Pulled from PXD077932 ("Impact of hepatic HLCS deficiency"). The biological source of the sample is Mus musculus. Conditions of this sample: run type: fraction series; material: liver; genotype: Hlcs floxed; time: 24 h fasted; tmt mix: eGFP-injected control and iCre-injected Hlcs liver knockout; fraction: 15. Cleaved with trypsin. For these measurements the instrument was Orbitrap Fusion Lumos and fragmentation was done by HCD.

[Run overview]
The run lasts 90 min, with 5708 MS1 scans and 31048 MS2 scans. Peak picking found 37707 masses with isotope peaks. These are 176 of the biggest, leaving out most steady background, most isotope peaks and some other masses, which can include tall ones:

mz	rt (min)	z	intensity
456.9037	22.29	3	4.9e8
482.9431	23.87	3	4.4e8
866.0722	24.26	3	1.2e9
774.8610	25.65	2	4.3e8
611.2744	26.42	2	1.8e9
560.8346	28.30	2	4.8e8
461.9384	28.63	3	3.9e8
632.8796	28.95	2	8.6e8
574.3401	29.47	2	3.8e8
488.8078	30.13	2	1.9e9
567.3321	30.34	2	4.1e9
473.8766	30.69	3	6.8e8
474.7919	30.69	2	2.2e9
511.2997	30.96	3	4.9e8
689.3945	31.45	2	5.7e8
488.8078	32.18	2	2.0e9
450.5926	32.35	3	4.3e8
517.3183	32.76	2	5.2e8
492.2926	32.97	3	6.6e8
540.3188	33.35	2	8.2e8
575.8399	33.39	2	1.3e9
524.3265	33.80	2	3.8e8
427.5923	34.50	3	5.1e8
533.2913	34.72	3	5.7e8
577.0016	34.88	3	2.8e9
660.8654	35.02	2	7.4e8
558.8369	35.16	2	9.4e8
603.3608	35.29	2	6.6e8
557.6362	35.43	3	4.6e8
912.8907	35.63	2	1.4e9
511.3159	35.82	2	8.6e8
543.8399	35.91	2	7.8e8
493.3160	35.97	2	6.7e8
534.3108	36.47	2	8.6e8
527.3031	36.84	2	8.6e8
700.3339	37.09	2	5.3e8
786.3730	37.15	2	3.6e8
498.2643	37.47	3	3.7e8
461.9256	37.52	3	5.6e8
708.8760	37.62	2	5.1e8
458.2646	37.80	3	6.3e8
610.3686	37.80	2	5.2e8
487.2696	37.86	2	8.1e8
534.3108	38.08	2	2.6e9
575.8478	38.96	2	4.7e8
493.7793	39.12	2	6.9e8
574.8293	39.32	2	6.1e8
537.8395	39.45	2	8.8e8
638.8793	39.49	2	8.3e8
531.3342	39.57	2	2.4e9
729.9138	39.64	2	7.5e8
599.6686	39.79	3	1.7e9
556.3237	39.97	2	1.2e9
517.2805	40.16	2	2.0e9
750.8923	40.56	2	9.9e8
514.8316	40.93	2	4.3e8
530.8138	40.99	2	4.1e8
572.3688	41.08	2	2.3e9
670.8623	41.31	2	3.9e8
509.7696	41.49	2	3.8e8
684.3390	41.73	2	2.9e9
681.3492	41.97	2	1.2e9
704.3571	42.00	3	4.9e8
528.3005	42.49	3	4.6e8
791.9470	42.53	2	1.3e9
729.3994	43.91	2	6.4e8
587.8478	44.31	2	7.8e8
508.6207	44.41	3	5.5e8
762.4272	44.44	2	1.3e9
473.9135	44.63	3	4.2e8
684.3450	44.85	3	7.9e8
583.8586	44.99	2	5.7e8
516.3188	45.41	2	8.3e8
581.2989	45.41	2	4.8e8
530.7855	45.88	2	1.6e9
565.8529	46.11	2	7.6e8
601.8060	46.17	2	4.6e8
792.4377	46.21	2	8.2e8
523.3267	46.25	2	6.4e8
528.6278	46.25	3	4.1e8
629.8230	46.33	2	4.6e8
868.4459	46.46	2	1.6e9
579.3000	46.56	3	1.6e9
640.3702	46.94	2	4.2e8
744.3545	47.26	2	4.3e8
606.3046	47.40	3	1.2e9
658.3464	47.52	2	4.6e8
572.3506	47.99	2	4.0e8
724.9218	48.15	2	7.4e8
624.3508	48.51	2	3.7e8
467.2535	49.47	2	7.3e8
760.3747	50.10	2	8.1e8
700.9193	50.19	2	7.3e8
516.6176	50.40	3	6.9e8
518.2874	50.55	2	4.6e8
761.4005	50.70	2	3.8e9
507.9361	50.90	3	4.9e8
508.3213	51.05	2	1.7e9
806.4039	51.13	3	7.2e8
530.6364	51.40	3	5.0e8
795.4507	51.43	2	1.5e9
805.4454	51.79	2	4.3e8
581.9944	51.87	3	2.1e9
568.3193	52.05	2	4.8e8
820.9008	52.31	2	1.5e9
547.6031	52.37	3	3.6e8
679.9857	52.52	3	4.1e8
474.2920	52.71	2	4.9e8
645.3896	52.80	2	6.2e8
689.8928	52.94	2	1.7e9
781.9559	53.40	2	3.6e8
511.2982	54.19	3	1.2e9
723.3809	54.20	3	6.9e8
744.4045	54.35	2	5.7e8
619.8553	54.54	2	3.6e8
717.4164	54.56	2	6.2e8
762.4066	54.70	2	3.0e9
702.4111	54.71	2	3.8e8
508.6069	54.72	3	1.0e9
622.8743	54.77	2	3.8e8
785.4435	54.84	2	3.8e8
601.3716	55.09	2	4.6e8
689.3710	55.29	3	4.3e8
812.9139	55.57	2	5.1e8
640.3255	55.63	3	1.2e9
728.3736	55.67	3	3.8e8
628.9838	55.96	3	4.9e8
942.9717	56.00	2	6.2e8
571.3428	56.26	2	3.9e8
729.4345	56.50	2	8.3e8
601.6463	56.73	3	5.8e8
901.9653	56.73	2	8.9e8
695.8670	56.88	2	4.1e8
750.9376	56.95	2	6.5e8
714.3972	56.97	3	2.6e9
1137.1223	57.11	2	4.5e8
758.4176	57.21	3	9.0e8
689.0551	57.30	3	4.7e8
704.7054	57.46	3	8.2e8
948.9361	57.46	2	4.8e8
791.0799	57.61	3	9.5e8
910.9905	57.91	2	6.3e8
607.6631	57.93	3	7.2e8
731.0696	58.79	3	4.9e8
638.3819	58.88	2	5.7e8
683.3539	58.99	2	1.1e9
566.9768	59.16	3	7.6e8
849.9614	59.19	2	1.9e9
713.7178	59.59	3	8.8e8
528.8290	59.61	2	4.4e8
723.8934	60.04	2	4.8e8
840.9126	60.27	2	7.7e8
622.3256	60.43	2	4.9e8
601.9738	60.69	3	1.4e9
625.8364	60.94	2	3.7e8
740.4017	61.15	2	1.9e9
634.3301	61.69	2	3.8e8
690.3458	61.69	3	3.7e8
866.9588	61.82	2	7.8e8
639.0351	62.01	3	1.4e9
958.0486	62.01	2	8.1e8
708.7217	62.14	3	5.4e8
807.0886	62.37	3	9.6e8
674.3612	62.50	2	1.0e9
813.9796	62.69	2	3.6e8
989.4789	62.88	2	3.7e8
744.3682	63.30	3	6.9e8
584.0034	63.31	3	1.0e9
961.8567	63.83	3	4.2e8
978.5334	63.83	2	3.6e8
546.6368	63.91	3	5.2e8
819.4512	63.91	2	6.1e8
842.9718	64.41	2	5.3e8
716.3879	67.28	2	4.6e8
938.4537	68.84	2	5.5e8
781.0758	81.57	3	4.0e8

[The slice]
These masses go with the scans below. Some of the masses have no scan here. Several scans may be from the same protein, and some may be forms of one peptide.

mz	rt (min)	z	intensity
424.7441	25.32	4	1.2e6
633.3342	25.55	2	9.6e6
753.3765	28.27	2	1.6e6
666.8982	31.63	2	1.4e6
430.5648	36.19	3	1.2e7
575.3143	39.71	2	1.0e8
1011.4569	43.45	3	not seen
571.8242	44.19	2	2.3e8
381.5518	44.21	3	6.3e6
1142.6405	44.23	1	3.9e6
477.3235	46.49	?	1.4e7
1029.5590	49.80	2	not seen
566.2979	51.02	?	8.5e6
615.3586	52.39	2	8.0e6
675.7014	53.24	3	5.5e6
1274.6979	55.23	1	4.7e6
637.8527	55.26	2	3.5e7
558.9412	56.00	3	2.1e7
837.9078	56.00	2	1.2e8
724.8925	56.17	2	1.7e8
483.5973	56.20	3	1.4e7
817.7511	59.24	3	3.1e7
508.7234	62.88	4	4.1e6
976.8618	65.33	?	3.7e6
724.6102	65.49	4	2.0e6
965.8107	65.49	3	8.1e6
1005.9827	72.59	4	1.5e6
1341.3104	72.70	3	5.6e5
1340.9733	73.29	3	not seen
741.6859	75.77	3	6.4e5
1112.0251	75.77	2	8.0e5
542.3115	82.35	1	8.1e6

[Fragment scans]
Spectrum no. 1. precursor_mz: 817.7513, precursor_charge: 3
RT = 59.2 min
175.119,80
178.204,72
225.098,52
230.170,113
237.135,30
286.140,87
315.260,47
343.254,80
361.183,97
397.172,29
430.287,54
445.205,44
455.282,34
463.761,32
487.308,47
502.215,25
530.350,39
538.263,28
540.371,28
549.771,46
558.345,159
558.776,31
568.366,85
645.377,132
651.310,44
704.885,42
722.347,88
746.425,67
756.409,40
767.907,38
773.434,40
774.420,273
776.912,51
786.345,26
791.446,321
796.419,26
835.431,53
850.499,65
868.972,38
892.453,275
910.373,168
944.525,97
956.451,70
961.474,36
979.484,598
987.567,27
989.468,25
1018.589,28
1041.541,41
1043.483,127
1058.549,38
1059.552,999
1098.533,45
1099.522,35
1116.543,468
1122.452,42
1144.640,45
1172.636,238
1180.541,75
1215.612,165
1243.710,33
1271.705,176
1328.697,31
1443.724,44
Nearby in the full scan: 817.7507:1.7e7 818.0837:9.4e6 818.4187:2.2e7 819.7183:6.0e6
Proposed peptide: (tmt)-ISGASEK(ac)DIVHSGLAYTM(ox)ER (confidence 90%)
Peak assignments: 1059.55 = b8, 979.48 = y9-CH4SO, 1116.54 = y10-CH4SO, 892.45 = y8-CH4SO, 774.42 = b6, 1172.64 = b9, 1271.71 = b10, 1215.61 = y11-CH4SO, 558.35 = b4, 645.38 = b5, 1043.48 = y9, 230.17 = tag ion, 944.53 = b7, 722.35 = y6-CH4SO, 286.14 = internal K(ac)D, 175.12 = y1, 343.25 = b1, 1180.54 = y10, 956.45 = y8, 746.43 = a6, 430.29 = b2, 835.43 = y7-CH4SO, 225.10 = internal HS, 776.91 = b13++, 487.31 = b3, 315.26 = a1, 1144.64 = a9, 651.31 = y5-CH4SO, 1443.72 = y13-CH4SO, 704.89 = b11++, 1041.54 = b8-H2O, 756.41 = b6-H2O, 530.35 = a4, 767.91 = b13-H2O++, 868.97 = b15++, 1243.71 = a10, 463.76 = b7-H2O++, 1328.70 = y12-CH4SO, 237.14 = internal VH, 796.42 = precursor-CH4SO+++, 786.35 = y6, 502.22 = internal SEK(ac)D

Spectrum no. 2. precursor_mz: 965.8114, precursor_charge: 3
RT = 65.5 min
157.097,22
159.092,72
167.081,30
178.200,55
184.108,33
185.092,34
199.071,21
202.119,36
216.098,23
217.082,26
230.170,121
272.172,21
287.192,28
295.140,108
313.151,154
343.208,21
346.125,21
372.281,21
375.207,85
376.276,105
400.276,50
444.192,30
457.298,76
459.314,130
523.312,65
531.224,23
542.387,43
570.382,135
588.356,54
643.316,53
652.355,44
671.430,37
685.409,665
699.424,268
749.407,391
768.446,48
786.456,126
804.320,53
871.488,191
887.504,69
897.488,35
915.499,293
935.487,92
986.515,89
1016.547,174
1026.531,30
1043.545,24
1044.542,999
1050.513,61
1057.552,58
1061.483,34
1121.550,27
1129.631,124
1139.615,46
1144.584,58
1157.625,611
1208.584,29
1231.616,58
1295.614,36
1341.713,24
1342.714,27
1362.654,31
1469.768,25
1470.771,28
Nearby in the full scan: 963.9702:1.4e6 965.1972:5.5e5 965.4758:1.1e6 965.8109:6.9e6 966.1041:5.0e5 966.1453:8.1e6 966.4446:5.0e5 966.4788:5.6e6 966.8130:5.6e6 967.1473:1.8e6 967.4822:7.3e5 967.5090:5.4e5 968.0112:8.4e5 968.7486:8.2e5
Proposed peptide: (tmt)-GLGLESEELPSQMSSADWPEM(ox)K(tmt) (confidence 99%)
Peak assignments: 1044.54 = b8, 685.41 = y4-CH4SO, 1157.63 = b9, 749.41 = y4, 915.50 = b7, 699.42 = b5, 871.49 = y5-CH4SO, 1016.55 = a8, 313.15 = internal PSQ, 570.38 = b4, 459.31 = y2-CH4SO, 786.46 = b6, 1129.63 = a9, 230.17 = tag ion, 295.14 = internal PSQ-H2O, 376.28 = y1, 935.49 = y5, 986.52 = y6-CH4SO, 375.21 = y4++, 457.30 = b3, 159.09 = imm(W), 887.50 = a7, 523.31 = y2, 1050.51 = y6, 1144.58 = y8-CH4SO, 1057.55 = y7-CH4SO, 1231.62 = y9-CH4SO, 588.36 = y3-CH4SO, 400.28 = b2, 768.45 = b6-H2O, 1139.62 = b9-H2O, 652.36 = y3, 542.39 = a4, 671.43 = a5, 1295.61 = y9, 897.49 = b7-H2O, 185.09 = internal PS, 1362.65 = y10-CH4SO, 444.19 = internal PSQM, 1026.53 = b8-H2O, 167.08 = internal PS-H2O, 1208.58 = y8, 287.19 = b1, 1470.77 = b12 isotope, 1121.55 = y7, 1342.71 = b11 isotope, 217.08 = internal ES, 1469.77 = b12, 1341.71 = b11, 216.10 = internal SQ, 531.22 = internal PSQMS, 157.10 = internal PS-CO, 346.13 = internal ESE, 199.07 = internal ES-H2O, 372.28 = a2, 343.21 = y4-CH4SO++

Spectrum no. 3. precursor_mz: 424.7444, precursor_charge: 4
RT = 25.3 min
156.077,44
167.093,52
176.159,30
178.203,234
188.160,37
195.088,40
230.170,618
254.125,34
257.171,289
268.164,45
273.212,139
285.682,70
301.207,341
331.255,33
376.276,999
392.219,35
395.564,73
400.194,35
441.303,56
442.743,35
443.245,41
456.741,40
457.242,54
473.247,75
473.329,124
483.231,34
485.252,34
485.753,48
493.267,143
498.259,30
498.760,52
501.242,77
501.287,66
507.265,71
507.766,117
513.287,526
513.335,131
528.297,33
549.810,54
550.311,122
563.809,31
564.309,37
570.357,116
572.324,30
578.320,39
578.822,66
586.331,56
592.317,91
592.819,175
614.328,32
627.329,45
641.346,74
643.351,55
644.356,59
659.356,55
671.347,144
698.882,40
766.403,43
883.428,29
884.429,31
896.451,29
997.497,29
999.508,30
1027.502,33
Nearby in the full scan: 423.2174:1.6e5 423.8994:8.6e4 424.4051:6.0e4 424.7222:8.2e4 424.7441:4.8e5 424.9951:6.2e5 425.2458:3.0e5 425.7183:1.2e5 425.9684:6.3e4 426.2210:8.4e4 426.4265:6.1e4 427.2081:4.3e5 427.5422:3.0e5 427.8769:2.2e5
Proposed peptide: (tmt)-APDNRETLGHK(tmt) (confidence 99%)
Peak assignments: 376.28 = y1, 230.17 = tag ion, 513.29 = b3, 301.21 = b1, 257.17 = y2++, 273.21 = a1, 513.34 = y2, 570.36 = y3, 592.32 = b9++, 501.24 = internal NRET, 641.35 = y9-NH3++, 507.27 = b7++, 285.68 = y3++, 167.09 = internal GH-CO, 627.33 = b4, 766.40 = b5-NH3, 195.09 = internal GH, 456.74 = b6++, 564.31 = b8++ isotope, 400.19 = internal NRE, 392.22 = b5++, 483.23 = internal PDNR, 563.81 = b8++, 498.26 = b7-H2O++

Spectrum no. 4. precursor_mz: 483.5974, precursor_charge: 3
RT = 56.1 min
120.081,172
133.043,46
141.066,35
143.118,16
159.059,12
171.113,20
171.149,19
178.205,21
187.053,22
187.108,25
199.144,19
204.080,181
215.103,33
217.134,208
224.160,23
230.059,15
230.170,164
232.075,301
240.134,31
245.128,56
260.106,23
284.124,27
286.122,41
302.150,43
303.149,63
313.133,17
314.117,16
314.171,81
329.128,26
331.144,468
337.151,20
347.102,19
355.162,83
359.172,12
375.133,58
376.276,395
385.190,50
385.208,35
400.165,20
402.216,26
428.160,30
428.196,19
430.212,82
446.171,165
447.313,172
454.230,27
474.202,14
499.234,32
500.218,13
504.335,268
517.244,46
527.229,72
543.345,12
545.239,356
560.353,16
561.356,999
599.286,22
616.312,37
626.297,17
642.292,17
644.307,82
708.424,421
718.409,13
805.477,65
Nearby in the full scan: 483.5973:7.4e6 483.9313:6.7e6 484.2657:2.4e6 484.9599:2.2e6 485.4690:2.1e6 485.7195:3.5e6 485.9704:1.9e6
Proposed peptide: C(cam)AVVDVPFGGAK(tmt) (confidence 99%)
Peak assignments: 561.36 = y4, 331.14 = b3, 708.42 = y5, 376.28 = y1, 545.24 = b5, 232.08 = b2, 504.34 = y3, 217.13 = internal PF-CO, 204.08 = a2, 447.31 = y2, 120.08 = imm(F), 230.17 = tag ion, 644.31 = b6, 430.21 = b4, 314.17 = internal VVD, 527.23 = b5-H2O, 805.48 = y6, 303.15 = a3, 245.13 = internal PF, 133.04 = a1, 517.24 = a5, 302.15 = internal PFG, 616.31 = a6, 385.21 = internal AVVD, 215.10 = internal VD, 402.22 = a4, 187.11 = internal VD-CO, 224.16 = y2++, 171.11 = internal AV, 199.14 = internal VV, 171.15 = internal VV-CO, 313.13 = b3-H2O, 626.30 = b6-H2O, 143.12 = internal AV-CO, 359.17 = internal PFGG, 543.35 = y4-H2O

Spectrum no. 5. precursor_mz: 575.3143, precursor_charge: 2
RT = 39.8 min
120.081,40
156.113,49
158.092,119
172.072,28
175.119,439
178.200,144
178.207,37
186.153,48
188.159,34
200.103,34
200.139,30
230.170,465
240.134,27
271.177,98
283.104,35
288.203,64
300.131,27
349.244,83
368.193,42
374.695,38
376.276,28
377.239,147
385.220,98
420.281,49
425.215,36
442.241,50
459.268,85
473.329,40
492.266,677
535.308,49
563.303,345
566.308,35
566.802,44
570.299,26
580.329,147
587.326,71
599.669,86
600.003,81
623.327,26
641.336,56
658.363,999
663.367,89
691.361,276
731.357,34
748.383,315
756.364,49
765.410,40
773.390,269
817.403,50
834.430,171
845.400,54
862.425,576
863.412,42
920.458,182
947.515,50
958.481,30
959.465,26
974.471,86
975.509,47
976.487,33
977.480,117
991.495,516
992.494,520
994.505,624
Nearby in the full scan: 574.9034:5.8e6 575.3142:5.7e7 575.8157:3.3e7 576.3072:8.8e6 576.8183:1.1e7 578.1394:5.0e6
Proposed peptide: (tmt)-FDAQGNLR (confidence 99%)
Peak assignments: 658.36 = y6, 492.27 = b2, 862.43 = b6, 230.17 = tag ion, 175.12 = y1, 563.30 = b3, 748.38 = b5, 691.36 = b4, 773.39 = y7, 834.43 = a6, 377.24 = b1, 158.09 = y1-NH3, 271.18 = y2-NH3, 385.22 = y3-NH3, 663.37 = a4, 459.27 = y4, 349.24 = a1, 587.33 = y5, 288.20 = y2, 641.34 = y6-NH3, 845.40 = b6-NH3, 947.52 = a7, 442.24 = y4-NH3, 535.31 = a3, 756.36 = y7-NH3, 975.51 = b7, 566.80 = precursor-NH3++, 120.08 = imm(F), 566.31 = precursor-H2O++, 200.10 = internal AQ, 731.36 = b5-NH3, 958.48 = b7-NH3, 172.07 = internal GN, 300.13 = internal QGN, 570.30 = y5-NH3

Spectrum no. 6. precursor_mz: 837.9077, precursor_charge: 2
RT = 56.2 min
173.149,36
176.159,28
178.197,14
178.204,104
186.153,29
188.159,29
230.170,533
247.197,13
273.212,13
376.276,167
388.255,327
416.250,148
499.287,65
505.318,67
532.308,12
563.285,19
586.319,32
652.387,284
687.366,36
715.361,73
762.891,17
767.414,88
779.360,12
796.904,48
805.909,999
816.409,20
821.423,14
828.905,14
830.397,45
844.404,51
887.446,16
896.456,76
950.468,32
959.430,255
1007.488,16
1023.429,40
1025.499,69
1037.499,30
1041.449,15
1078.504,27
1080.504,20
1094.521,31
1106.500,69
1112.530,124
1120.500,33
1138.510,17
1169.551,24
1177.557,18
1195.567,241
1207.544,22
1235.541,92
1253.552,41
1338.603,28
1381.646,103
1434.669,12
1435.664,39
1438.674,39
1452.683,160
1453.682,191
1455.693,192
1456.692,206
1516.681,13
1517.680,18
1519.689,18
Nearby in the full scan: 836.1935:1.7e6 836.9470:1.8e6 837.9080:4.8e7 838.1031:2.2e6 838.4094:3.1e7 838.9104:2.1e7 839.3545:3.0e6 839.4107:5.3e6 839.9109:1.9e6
Proposed peptide: (tmt)-WM(ox)SEEDFEK(tmt) (confidence 99%)
Peak assignments: 805.91 = precursor-CH4SO++, 230.17 = tag ion, 388.26 = a1, 652.39 = y3, 959.43 = b6-CH4SO, 1195.57 = y8-CH4SO, 376.28 = y1, 416.25 = b1, 1112.53 = y7, 1235.54 = b8-CH4SO, 767.41 = y4, 896.46 = y5, 715.36 = b4-CH4SO, 1025.50 = y6, 1106.50 = b7-CH4SO, 505.32 = y2, 499.29 = b2-CH4SO, 844.40 = b5-CH4SO, 1023.43 = b6, 586.32 = b3-CH4SO, 1094.52 = y7-H2O, 563.29 = b2, 1007.49 = y6-H2O, 828.91 = precursor-H2O++, 779.36 = b4

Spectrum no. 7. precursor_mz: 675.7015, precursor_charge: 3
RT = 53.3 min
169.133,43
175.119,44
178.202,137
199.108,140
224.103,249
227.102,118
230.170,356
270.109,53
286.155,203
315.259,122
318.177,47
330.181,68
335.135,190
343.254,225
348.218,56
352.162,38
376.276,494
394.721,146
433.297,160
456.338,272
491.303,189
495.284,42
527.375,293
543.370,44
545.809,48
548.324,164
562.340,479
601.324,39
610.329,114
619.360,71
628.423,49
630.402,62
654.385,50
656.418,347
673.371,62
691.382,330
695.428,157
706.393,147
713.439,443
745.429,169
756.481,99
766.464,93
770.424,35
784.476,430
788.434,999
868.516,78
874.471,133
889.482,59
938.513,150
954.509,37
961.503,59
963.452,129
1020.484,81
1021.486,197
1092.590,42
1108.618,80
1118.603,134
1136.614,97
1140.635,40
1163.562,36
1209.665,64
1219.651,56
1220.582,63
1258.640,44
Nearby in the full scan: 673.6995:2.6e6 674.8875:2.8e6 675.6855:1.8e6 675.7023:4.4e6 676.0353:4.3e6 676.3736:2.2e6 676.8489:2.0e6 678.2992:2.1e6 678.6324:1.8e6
Proposed peptide: (tmt)-IIAEGAN(-nh3)GPTTPEADK(tmt) (confidence 75%)
Peak assignments: 788.43 = y5, 376.28 = y1, 562.34 = y3, 713.44 = b5, 784.48 = b6, 230.17 = tag ion, 656.42 = b4, 691.38 = y4, 527.38 = b3, 456.34 = b2, 343.25 = b1, 491.30 = y2, 695.43 = b5-H2O, 938.51 = b8, 394.72 = y5++, 199.11 = internal PT, 1118.60 = b10-H2O, 315.26 = a1, 227.10 = internal PE, 756.48 = a6, 1136.61 = b10, 766.46 = b6-H2O, 1108.62 = a10, 673.37 = y4-H2O, 889.48 = y6, 1219.65 = b11-H2O, 628.42 = a4, 770.42 = y5-H2O

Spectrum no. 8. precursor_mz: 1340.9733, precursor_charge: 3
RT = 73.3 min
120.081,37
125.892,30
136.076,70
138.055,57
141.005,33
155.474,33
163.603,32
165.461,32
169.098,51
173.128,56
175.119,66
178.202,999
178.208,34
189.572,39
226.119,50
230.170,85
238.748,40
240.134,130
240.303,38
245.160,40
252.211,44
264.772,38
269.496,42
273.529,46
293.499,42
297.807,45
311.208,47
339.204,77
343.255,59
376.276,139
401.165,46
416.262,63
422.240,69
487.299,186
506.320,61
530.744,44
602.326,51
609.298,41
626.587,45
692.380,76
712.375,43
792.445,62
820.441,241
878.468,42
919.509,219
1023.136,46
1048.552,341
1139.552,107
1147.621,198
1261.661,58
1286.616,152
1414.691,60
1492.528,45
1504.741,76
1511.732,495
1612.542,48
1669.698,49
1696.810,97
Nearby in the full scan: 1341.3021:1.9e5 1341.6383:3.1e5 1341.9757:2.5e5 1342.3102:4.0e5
Proposed peptide: (tmt)-IYEGQVEVNGGEYNVESIDGQPGAFTC(cam)YLDAGLAR (confidence 99%)
Peak assignments: 1511.73 = y14, 1048.55 = b7, 820.44 = b5, 919.51 = b6, 1147.62 = b8, 487.30 = y5, 1286.62 = y11, 1139.55 = y10, 1696.81 = y16, 230.17 = tag ion, 692.38 = b4, 1504.74 = b12, 136.08 = imm(Y), 175.12 = y1, 416.26 = y4, 792.45 = a5, 506.32 = b2, 1414.69 = y13, 343.26 = b1, 1261.66 = b9, 602.33 = y6, 226.12 = internal QP, 878.47 = y8, 120.08 = imm(F)

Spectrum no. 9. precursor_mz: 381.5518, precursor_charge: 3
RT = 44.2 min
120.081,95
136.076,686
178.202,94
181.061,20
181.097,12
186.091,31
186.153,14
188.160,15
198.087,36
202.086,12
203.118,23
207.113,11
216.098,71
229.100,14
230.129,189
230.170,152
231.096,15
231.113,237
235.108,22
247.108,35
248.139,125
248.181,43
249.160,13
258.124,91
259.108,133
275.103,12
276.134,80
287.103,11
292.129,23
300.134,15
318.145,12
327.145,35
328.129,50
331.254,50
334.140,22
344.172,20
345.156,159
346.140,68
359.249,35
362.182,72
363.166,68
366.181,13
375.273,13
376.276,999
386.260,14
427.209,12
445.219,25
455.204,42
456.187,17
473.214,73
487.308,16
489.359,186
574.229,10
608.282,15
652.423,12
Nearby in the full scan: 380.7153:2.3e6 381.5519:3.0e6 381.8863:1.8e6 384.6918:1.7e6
Proposed peptide: QFSQYIK(tmt) (confidence 98%)
Peak assignments: 376.28 = y1, 136.08 = imm(Y), 489.36 = y2, 345.16 = b3-H2O, 230.17 = tag ion, 259.11 = b2-NH3, 248.14 = a2, 120.08 = imm(F), 258.12 = b2-H2O, 276.13 = b2, 473.21 = b4-H2O, 216.10 = internal SQ, 346.14 = b3-NH3, 363.17 = b3, 198.09 = internal SQ-H2O, 359.25 = y1-NH3, 292.13 = internal QY, 235.11 = internal FS, 652.42 = y3, 207.11 = internal FS-CO

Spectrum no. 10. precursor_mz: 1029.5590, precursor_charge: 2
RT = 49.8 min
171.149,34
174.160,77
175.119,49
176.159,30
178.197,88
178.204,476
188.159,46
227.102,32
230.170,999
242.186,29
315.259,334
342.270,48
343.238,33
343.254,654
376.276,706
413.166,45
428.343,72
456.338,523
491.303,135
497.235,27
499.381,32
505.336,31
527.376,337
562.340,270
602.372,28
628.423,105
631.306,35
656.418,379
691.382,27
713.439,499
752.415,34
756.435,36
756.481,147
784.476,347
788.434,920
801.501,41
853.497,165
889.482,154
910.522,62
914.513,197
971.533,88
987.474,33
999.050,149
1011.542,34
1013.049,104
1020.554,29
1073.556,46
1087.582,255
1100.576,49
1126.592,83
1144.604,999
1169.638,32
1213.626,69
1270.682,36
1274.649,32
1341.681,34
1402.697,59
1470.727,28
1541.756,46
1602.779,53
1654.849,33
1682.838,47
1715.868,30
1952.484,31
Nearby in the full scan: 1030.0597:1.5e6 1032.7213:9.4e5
Proposed peptide: none found

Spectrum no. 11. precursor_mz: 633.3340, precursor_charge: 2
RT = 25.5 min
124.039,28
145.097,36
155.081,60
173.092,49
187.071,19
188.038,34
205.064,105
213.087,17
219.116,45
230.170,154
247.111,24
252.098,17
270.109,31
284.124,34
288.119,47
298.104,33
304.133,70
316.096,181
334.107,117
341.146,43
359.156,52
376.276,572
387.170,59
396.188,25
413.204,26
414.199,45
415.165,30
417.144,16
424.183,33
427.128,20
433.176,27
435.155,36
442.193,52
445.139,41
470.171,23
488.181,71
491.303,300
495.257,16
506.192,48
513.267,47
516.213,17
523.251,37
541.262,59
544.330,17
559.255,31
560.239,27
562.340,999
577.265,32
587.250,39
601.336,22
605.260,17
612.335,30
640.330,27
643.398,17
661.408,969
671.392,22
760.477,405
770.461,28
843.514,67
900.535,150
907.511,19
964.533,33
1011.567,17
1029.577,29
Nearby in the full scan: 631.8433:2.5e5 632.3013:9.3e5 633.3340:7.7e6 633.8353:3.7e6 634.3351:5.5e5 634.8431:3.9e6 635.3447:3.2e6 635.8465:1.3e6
Proposed peptide: ATEGM(ox)VVADK(tmt) (confidence 99%)
Peak assignments: 562.34 = y3, 661.41 = y4, 376.28 = y1, 760.48 = y5, 491.30 = y2, 316.10 = internal EGM(ox)-H2O, 230.17 = tag ion, 900.54 = y7-CH4SO, 334.11 = internal EGM(ox), 205.06 = internal GM(ox), 488.18 = b5-H2O, 304.13 = internal GM(ox)V, 843.51 = y6-CH4SO, 155.08 = b2-H2O, 541.26 = b6-CH4SO, 442.19 = b5-CH4SO, 359.16 = b4, 173.09 = b2, 506.19 = b5, 288.12 = internal TEG, 219.12 = internal M(ox)V-CO, 341.15 = b4-H2O, 587.25 = b6-H2O, 435.16 = internal TEGM(ox), 145.10 = a2, 284.12 = b3-H2O, 964.53 = y7, 577.27 = a6, 270.11 = internal TEG-H2O, 1029.58 = y8-CH4SO, 640.33 = b7-CH4SO, 433.18 = internal EGM(ox)V, 247.11 = internal M(ox)V, 601.34 = precursor-CH4SO++, 187.07 = internal EG, 907.51 = y6, 605.26 = b6, 544.33 = y3-H2O, 643.40 = y4-H2O

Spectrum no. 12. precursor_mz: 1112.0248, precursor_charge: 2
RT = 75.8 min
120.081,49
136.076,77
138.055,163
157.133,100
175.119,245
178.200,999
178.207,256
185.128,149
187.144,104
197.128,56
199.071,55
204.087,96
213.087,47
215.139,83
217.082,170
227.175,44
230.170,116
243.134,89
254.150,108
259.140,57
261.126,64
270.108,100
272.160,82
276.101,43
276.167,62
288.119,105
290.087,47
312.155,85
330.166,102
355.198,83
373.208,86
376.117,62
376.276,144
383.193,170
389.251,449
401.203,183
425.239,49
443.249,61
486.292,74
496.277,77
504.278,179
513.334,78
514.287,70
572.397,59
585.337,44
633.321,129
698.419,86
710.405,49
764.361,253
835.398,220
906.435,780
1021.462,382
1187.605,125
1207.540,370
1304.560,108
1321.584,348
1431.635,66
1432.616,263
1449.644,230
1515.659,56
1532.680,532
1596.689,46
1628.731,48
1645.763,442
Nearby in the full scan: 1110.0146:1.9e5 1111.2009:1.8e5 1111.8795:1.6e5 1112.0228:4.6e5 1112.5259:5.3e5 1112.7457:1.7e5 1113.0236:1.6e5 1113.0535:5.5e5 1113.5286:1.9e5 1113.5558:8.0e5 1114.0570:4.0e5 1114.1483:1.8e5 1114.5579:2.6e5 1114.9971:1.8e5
Proposed peptide: LASEILM(ox)QNWDAAMEDLTR (confidence 99%)
Peak assignments: 906.44 = y8, 1532.68 = y13-CH4SO, 389.25 = y3, 1645.76 = y14-CH4SO, 1021.46 = y9, 1207.54 = y10, 1321.58 = y11, 1432.62 = y12-NH3, 764.36 = y6, 175.12 = y1, 1449.64 = y12, 835.40 = y7, 401.20 = b4, 504.28 = y4, 217.08 = internal SE, 383.19 = b4-H2O, 185.13 = b2, 633.32 = y5, 1304.56 = y11-NH3, 254.15 = b3-H2O, 288.12 = internal ASE, 187.14 = internal LT-CO, 330.17 = internal SEI, 270.11 = internal ASE-H2O, 157.13 = a2, 243.13 = internal EI, 373.21 = a4, 312.16 = internal SEI-H2O, 215.14 = internal LT, 272.16 = b3, 496.28 = b5-H2O, 486.29 = a5, 514.29 = b5, 1431.64 = y12-H2O, 261.13 = internal LM(ox), 276.17 = y2, 376.12 = internal MED, 443.25 = internal SEIL, 259.14 = y2-NH3, 197.13 = internal LT-H2O, 199.07 = internal SE-H2O, 710.41 = b7-CH4SO, 1596.69 = y13, 227.18 = internal IL, 276.10 = internal M(ox)Q

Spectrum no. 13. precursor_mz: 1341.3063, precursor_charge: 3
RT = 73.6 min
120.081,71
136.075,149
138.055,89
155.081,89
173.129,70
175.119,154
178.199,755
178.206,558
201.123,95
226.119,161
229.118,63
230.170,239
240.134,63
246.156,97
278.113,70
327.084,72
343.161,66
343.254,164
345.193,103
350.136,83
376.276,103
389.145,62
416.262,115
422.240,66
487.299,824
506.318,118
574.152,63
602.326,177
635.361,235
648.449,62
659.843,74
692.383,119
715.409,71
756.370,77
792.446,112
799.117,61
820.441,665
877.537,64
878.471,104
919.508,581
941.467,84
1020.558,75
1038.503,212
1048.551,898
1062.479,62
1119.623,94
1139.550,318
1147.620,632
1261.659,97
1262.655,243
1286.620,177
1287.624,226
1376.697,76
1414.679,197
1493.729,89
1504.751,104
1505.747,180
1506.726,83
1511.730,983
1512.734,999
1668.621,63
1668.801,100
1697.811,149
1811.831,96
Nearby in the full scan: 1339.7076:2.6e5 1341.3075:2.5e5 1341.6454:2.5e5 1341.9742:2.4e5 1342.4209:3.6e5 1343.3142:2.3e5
Compared with scan 8, this peptide measures about 1.00 Da heavier. Shared peaks include scan 8's y4, y5, y6, y8, y10, y11, y13 and y14. Moved by the same mass: scan 8's b9 to 1262.66.
Proposed peptide: (tmt)-IYEGQVEVN(deam)GGEYNVESIDGQPGAFTC(cam)YLDAGLAR (confidence 85%)
Peak assignments: 1512.73 = y14 isotope, 1511.73 = y14, 1048.55 = b7, 487.30 = y5, 820.44 = b5, 1147.62 = b8, 919.51 = b6, 1139.55 = y10, 1262.66 = b9, 230.17 = tag ion, 635.36 = b3, 1287.62 = y11 isotope, 1038.50 = y9, 1414.68 = y13, 602.33 = y6, 1286.62 = y11, 343.25 = b1, 226.12 = internal QP, 175.12 = y1, 136.08 = imm(Y), 692.38 = b4, 506.32 = b2, 416.26 = y4, 792.45 = a5, 878.47 = y8, 1668.80 = b13, 246.16 = y2, 1811.83 = y17, 201.12 = internal SI, 1119.62 = a8, 155.08 = internal PG, 1493.73 = y14-H2O, 350.14 = internal YEG, 756.37 = y14++, 1376.70 = b11, 1020.56 = a7, 715.41 = y7, 120.08 = imm(F), 173.13 = internal SI-CO, 278.11 = internal YN, 343.16 = internal NVE, 229.12 = internal VE, 1062.48 = y20-NH3++

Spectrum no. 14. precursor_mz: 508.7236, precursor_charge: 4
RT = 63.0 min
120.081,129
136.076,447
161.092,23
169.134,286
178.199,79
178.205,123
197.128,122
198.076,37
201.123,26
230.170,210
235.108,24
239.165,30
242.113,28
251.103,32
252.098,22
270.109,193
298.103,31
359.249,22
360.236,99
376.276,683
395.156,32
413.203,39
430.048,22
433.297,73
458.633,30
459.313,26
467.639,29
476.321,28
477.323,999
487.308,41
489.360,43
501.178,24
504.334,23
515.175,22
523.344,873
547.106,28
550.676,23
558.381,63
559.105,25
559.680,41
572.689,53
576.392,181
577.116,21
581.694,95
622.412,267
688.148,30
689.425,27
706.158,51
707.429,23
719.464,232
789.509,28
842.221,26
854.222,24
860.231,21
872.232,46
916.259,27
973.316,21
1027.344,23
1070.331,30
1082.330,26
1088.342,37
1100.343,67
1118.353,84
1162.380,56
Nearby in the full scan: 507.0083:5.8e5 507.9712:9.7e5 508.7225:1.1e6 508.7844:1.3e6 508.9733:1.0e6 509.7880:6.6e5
Proposed peptide: none found

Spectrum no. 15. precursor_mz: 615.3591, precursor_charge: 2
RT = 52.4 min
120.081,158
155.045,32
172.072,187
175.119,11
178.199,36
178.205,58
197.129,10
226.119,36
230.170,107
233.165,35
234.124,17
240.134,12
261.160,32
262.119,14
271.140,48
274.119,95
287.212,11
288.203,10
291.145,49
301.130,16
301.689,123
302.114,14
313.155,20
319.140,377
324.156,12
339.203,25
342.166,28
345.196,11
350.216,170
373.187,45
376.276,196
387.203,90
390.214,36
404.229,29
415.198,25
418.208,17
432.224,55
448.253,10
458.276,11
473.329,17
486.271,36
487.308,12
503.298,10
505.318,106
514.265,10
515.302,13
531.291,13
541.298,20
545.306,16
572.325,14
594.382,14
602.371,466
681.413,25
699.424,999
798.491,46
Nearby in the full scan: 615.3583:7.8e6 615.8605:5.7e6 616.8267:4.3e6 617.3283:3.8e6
Proposed peptide: GNFLVPPEK(tmt) (confidence 99%)
Peak assignments: 699.42 = y4, 602.37 = y3, 319.14 = b3, 376.28 = y1, 172.07 = b2, 350.22 = y4++, 120.08 = imm(F), 230.17 = tag ion, 505.32 = y2, 432.22 = b4, 291.15 = a3, 798.49 = y5, 233.17 = internal FL-CO, 261.16 = internal FL, 155.05 = b2-NH3, 404.23 = a4, 681.41 = y4-H2O, 415.20 = b4-NH3, 234.12 = internal NF-CO, 301.13 = b3-H2O, 262.12 = internal NF, 302.11 = b3-NH3, 531.29 = b5, 324.16 = internal PPE, 487.31 = y2-H2O, 197.13 = internal VP, 514.27 = b5-NH3, 503.30 = a5

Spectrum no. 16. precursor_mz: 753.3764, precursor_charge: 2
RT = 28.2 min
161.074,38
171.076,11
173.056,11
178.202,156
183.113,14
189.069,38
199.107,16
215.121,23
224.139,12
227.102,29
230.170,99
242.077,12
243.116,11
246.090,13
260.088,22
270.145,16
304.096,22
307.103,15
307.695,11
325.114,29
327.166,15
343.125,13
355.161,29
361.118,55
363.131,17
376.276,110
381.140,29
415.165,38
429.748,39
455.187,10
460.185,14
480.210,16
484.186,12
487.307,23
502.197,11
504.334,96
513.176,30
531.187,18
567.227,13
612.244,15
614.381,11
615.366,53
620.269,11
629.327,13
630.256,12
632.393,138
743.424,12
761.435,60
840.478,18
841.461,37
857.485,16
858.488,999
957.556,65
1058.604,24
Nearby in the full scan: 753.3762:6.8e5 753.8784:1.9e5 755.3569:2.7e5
Proposed peptide: GMGDSTVPEQQK(tmt) (confidence 99%)
Peak assignments: 858.49 = y5, 632.39 = y3, 376.28 = y1, 230.17 = tag ion, 504.33 = y2, 957.56 = y6, 761.44 = y4, 361.12 = b4, 615.37 = y3-NH3, 189.07 = b2, 161.07 = a2, 841.46 = y5-NH3, 227.10 = internal PE, 355.16 = internal PEQ, 1058.60 = y7, 487.31 = y2-NH3, 304.10 = internal MGD, 260.09 = internal GDS, 531.19 = b6-H2O, 840.48 = y5-H2O, 199.11 = internal PE-CO, 246.09 = b3, 743.42 = y4-H2O, 630.26 = b7-H2O, 242.08 = internal GDS-H2O, 173.06 = internal GD, 614.38 = y3-H2O

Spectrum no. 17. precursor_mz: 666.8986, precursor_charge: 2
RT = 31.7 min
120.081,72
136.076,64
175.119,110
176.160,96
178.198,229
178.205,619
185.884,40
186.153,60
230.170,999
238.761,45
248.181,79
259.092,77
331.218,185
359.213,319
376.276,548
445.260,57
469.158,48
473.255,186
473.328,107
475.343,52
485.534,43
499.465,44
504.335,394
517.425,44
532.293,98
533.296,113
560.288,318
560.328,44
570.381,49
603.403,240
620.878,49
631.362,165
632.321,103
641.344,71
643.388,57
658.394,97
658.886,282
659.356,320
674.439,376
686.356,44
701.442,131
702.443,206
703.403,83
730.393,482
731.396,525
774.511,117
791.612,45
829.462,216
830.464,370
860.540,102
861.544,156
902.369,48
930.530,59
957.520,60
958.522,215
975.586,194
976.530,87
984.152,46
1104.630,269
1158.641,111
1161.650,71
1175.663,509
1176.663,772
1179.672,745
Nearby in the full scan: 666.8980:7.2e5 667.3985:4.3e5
Proposed peptide: (tmt)-ENSVAVQK(tmt) (confidence 99%)
Peak assignments: 230.17 = tag ion, 376.28 = y1, 730.39 = b5, 504.34 = y2, 674.44 = y4, 659.36 = b4, 359.21 = b1, 560.29 = b3, 603.40 = y3, 829.46 = b6, 473.26 = b2, 331.22 = a1, 631.36 = a4, 860.54 = y6, 532.29 = a3, 641.34 = b4-H2O, 957.52 = b7, 445.26 = a2

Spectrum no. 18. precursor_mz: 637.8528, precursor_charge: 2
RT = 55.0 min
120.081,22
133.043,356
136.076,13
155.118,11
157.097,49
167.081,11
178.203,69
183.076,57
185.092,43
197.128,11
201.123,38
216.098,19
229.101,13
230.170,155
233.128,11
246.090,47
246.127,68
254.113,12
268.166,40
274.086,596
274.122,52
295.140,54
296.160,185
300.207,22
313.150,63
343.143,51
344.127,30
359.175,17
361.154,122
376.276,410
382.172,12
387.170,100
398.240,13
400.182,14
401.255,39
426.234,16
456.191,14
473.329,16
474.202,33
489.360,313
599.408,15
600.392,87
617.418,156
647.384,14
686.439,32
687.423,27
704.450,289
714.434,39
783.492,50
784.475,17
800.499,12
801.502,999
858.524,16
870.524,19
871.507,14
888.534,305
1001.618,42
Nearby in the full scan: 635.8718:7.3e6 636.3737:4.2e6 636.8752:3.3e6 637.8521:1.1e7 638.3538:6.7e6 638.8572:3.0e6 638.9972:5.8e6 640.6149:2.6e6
Proposed peptide: (ac)-AC(cam)LSPSQLK(tmt) (confidence 99%)
Peak assignments: 801.50 = y5, 274.09 = b2, 376.28 = y1, 133.04 = imm(C(cam)), 489.36 = y2, 888.53 = y6, 704.45 = y4, 617.42 = y3, 230.17 = tag ion, 361.15 = internal C(cam)LS, 387.17 = b3, 600.39 = y3-NH3, 246.13 = internal C(cam)L-CO, 313.15 = internal PSQ, 295.14 = internal PSQ-H2O, 274.12 = internal C(cam)L, 343.14 = internal C(cam)LS-H2O, 783.49 = y5-H2O, 157.10 = internal SP-CO, 246.09 = a2, 185.09 = internal SP, 1001.62 = y7, 401.26 = y5++, 201.12 = internal LS, 474.20 = b4, 686.44 = y4-H2O, 687.42 = y4-NH3, 870.52 = y6-H2O, 216.10 = internal SQ, 784.48 = y5-NH3, 359.18 = a3, 426.23 = internal PSQL, 599.41 = y3-H2O, 456.19 = b4-H2O, 871.51 = y6-NH3, 400.18 = internal SPSQ, 167.08 = internal SP-H2O

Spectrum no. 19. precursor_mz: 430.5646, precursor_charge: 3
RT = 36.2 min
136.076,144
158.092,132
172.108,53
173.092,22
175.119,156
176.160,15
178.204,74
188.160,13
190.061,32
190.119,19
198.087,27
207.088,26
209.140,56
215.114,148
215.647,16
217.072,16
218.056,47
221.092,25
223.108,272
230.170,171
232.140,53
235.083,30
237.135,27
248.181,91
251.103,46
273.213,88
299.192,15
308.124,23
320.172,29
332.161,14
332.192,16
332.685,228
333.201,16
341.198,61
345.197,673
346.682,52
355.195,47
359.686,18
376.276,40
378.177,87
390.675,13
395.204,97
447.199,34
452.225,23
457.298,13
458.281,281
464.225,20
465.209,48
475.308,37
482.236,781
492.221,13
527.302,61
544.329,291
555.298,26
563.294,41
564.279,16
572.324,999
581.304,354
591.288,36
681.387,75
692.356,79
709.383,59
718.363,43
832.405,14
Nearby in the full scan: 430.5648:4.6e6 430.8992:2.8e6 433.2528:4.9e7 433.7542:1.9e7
Proposed peptide: (tmt)-N(deam)LNHVSYGR (confidence 99%)
Peak assignments: 572.32 = b3, 482.24 = y4, 345.20 = b1, 581.30 = y5, 544.33 = a3, 458.28 = b2, 223.11 = internal SY-CO, 230.17 = tag ion, 175.12 = y1, 215.11 = y2-NH3, 136.08 = imm(Y), 158.09 = y1-NH3, 395.20 = y3, 378.18 = y3-NH3, 692.36 = b4-NH3, 681.39 = a4, 709.38 = b4, 209.14 = internal HV-CO, 232.14 = y2, 346.68 = b4-NH3++, 465.21 = y4-NH3, 355.20 = b4++, 251.10 = internal SY, 718.36 = y6, 563.29 = y5-H2O, 237.14 = internal HV, 555.30 = b3-NH3, 221.09 = internal YG, 308.12 = internal SYG, 464.23 = y4-H2O, 359.69 = y6++, 564.28 = y5-NH3, 832.41 = y7

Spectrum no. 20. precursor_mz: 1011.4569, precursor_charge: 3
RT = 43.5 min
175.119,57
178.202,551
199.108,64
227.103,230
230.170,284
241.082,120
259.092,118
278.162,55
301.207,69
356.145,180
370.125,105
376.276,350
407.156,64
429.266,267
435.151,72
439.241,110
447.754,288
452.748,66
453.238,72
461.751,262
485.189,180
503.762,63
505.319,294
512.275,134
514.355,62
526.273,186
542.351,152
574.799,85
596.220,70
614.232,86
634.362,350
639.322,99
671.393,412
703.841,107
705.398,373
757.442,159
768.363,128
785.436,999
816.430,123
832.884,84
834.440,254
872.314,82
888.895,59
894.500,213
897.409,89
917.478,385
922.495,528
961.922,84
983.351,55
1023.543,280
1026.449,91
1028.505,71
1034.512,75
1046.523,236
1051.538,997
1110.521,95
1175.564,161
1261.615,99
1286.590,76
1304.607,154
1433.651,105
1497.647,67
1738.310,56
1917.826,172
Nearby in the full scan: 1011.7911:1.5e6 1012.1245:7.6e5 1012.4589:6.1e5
Proposed peptide: (tmt)-AQLENHEPEEEEEEEM(ox)EAEEK(tmt) (confidence 99%)
Peak assignments: 785.44 = b5, 1051.54 = b7, 922.50 = b6, 671.39 = b4, 917.48 = y6-CH4SO, 705.40 = y4, 634.36 = y3, 376.28 = y1, 505.32 = y2, 230.17 = tag ion, 1023.54 = a7, 429.27 = b2, 461.75 = b6++, 834.44 = y5, 1046.52 = y7-CH4SO, 227.10 = internal EP, 894.50 = a6, 526.27 = b7++, 356.15 = internal EPE, 485.19 = internal EPEE, 1917.83 = y14-CH4SO, 1175.56 = y8-CH4SO, 757.44 = a5, 1304.61 = y9-CH4SO, 542.35 = b3, 768.36 = b11++, 816.43 = y5-H2O, 241.08 = internal EE-H2O, 259.09 = internal EE, 703.84 = b10++, 1433.65 = y10-CH4SO, 639.32 = b9++, 1110.52 = y7, 1026.45 = b15++, 897.41 = b13++, 614.23 = internal PEEEE, 574.80 = b8++, 961.92 = b14++, 832.88 = b12++, 1034.51 = b7-NH3, 453.24 = b6-NH3++, 301.21 = b1, 1497.65 = y10, 452.75 = b6-H2O++, 199.11 = internal EP-CO, 514.36 = a3, 888.90 = b13-NH3++

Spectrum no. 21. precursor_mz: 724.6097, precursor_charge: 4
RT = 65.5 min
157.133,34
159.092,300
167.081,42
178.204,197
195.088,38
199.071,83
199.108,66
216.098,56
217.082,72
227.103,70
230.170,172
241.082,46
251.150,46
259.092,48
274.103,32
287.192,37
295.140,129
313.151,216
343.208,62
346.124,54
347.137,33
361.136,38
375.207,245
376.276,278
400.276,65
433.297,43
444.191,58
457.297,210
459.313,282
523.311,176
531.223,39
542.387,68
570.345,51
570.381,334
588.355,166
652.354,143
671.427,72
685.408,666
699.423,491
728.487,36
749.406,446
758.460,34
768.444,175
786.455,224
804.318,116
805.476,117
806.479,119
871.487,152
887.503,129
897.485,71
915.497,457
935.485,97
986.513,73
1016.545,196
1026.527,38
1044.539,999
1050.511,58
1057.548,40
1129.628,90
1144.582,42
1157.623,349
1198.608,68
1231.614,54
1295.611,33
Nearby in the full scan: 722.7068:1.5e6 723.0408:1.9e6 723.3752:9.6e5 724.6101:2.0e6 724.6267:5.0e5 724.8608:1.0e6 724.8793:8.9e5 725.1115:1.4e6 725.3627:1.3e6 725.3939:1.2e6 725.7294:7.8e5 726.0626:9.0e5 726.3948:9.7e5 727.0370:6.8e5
The same neutral mass as scan 2, at another charge and at about the same time. The peaks in common include scan 2's y1, y2, y3, y4, y4++, y5, y6 and y9.
Proposed peptide: (tmt)-GLGLESEELPSQMSSADWPEM(ox)K(tmt) (confidence 99%)
Peak assignments: 1044.54 = b8, 685.41 = y4-CH4SO, 699.42 = b5, 915.50 = b7, 749.41 = y4, 1157.62 = b9, 570.38 = b4, 159.09 = imm(W), 459.31 = y2-CH4SO, 376.28 = y1, 375.21 = y4++, 786.46 = b6, 313.15 = internal PSQ, 457.30 = b3, 1016.55 = a8, 523.31 = y2, 768.44 = b6-H2O, 230.17 = tag ion, 588.36 = y3-CH4SO, 871.49 = y5-CH4SO, 652.35 = y3, 887.50 = a7, 295.14 = internal PSQ-H2O, 935.49 = y5, 1129.63 = a9, 199.07 = internal ES-H2O, 986.51 = y6-CH4SO, 217.08 = internal ES, 671.43 = a5, 897.49 = b7-H2O, 227.10 = internal PE, 542.39 = a4, 199.11 = internal PE-CO, 400.28 = b2, 343.21 = y4-CH4SO++, 1050.51 = y6, 444.19 = internal PSQM, 216.10 = internal SQ, 1231.61 = y9-CH4SO, 346.12 = internal ESE, 259.09 = internal EE, 241.08 = internal EE-H2O, 1144.58 = y8-CH4SO, 1057.55 = y7-CH4SO, 531.22 = internal PSQMS, 1026.53 = b8-H2O, 361.14 = internal SSAD, 287.19 = b1, 758.46 = a6, 347.14 = internal SQM, 1295.61 = y9, 274.10 = internal SAD

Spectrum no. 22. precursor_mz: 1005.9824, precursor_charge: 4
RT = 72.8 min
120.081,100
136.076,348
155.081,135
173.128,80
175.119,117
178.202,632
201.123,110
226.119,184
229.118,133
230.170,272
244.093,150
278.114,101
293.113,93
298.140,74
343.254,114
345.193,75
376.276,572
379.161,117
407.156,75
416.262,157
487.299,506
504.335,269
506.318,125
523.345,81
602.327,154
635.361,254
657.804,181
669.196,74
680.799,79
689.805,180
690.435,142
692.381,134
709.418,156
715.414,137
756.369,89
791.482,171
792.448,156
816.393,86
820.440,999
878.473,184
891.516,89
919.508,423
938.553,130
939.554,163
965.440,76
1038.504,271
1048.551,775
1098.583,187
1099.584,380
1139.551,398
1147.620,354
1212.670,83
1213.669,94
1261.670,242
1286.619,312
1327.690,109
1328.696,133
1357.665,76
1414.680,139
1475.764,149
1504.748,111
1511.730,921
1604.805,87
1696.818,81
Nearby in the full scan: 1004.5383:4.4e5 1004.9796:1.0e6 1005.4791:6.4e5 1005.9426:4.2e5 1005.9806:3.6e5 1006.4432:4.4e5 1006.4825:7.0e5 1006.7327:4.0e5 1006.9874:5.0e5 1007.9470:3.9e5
The same neutral mass as scan 8, in a different charge state. Recurring here: that scan's y5, y6, y8, y10, y11, y13, y14 and y16.
Proposed peptide: (tmt)-IYEGQVEVNGGEYNVESIDGQPGAFTC(cam)YLDAGLAR (confidence 99%)
Peak assignments: 820.44 = b5, 1511.73 = y14, 1048.55 = b7, 487.30 = y5, 919.51 = b6, 1139.55 = y10, 1147.62 = b8, 136.08 = imm(Y), 1286.62 = y11, 230.17 = tag ion, 1038.50 = y9, 635.36 = b3, 1261.67 = b9, 878.47 = y8, 226.12 = internal QP, 416.26 = y4, 792.45 = a5, 602.33 = y6, 244.09 = internal GGE, 1414.68 = y13, 715.41 = y7, 155.08 = internal PG, 692.38 = b4, 229.12 = internal VE, 506.32 = b2, 175.12 = y1, 343.25 = b1, 1504.75 = b12, 201.12 = internal SI, 278.11 = internal YN, 120.08 = imm(F), 293.11 = internal YE, 891.52 = a6, 756.37 = y14++, 1696.82 = y16, 173.13 = internal SI-CO, 1357.67 = y12, 407.16 = internal EYN

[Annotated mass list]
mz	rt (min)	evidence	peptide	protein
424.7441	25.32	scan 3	(tmt)-APDNRETLGHK(tmt)	Stt3b
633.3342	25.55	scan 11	ATEGM(ox)VVADK(tmt)	Psmb7
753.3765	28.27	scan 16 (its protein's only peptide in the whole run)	GMGDSTVPEQQK(tmt)	Crat (rests on one peptide)
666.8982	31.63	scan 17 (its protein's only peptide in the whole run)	(tmt)-ENSVAVQK(tmt)	Gbp4 (or a close relative) (rests on one peptide)
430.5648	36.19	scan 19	(tmt)-N(deam)LNHVSYGR	Glud1
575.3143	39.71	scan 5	(tmt)-FDAQGNLR	Pck1
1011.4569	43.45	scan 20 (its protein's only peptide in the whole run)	(tmt)-AQLENHEPEEEEEEEM(ox)EAEEK(tmt)	Paf1 (rests on one peptide)
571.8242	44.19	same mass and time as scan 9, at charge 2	QFSQYIK(tmt)	Rpl5
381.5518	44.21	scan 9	QFSQYIK(tmt)	Rpl5
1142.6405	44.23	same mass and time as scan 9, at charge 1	QFSQYIK(tmt)	Rpl5
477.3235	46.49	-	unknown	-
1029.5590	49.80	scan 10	unknown	-
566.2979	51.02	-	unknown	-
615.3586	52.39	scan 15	GNFLVPPEK(tmt)	Phyhd1
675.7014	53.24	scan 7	(tmt)-IIAEGAN(-nh3)GPTTPEADK(tmt) (uncertain)	Glud1, if the peptide is right
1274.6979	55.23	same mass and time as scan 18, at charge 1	(ac)-AC(cam)LSPSQLK(tmt)	Phyhd1
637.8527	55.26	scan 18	(ac)-AC(cam)LSPSQLK(tmt)	Phyhd1
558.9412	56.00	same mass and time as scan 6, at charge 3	(tmt)-WM(ox)SEEDFEK(tmt)	Pck1
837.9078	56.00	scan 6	(tmt)-WM(ox)SEEDFEK(tmt)	Pck1
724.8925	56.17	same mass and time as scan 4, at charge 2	C(cam)AVVDVPFGGAK(tmt)	Glud1
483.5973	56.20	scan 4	C(cam)AVVDVPFGGAK(tmt)	Glud1
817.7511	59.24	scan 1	(tmt)-ISGASEK(ac)DIVHSGLAYTM(ox)ER	Glud1
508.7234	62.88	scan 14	unknown	-
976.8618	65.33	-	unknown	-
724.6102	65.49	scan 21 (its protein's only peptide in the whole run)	(tmt)-GLGLESEELPSQMSSADWPEM(ox)K(tmt)	Amacr (rests on one peptide)
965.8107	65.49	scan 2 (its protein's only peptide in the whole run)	(tmt)-GLGLESEELPSQMSSADWPEM(ox)K(tmt)	Amacr (rests on one peptide)
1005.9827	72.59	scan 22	(tmt)-IYEGQVEVNGGEYNVESIDGQPGAFTC(cam)YLDAGLAR	Rpl5
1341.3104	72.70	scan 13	(tmt)-IYEGQVEVN(deam)GGEYNVESIDGQPGAFTC(cam)YLDAGLAR	Rpl5
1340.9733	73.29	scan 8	(tmt)-IYEGQVEVNGGEYNVESIDGQPGAFTC(cam)YLDAGLAR	Rpl5
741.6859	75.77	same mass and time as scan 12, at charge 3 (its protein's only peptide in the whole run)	LASEILM(ox)QNWDAAMEDLTR	Eif3e (rests on one peptide)
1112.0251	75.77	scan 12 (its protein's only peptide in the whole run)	LASEILM(ox)QNWDAAMEDLTR	Eif3e (rests on one peptide)
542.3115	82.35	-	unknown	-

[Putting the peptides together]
- Scans 1, 4 and 19: 3 peptides of Glutamate dehydrogenase 1, mitochondrial (Glud1, P26443). These scans cover residues 172-183, 445-453 and 497-516 of its 558 residues. Scan 7 may belong here too.
- Scans 5 and 6: 2 peptides of Phosphoenolpyruvate carboxykinase, cytosolic [GTP] (Pck1, Q9Z2V4). These scans cover residues 116-124 and 317-324 of its 622 residues.
- Scans 8, 9, 13 and 22: 2 peptides of Large ribosomal subunit protein uL18 (Rpl5, P47962). These scans cover residues 118-152 and 222-228 of its 297 residues.
- Scans 15 and 18: 2 peptides of Phytanoyl-CoA dioxygenase domain-containing protein 1 (Phyhd1, Q9DB26). These scans cover residues 2-10 and 90-98 of its 291 residues.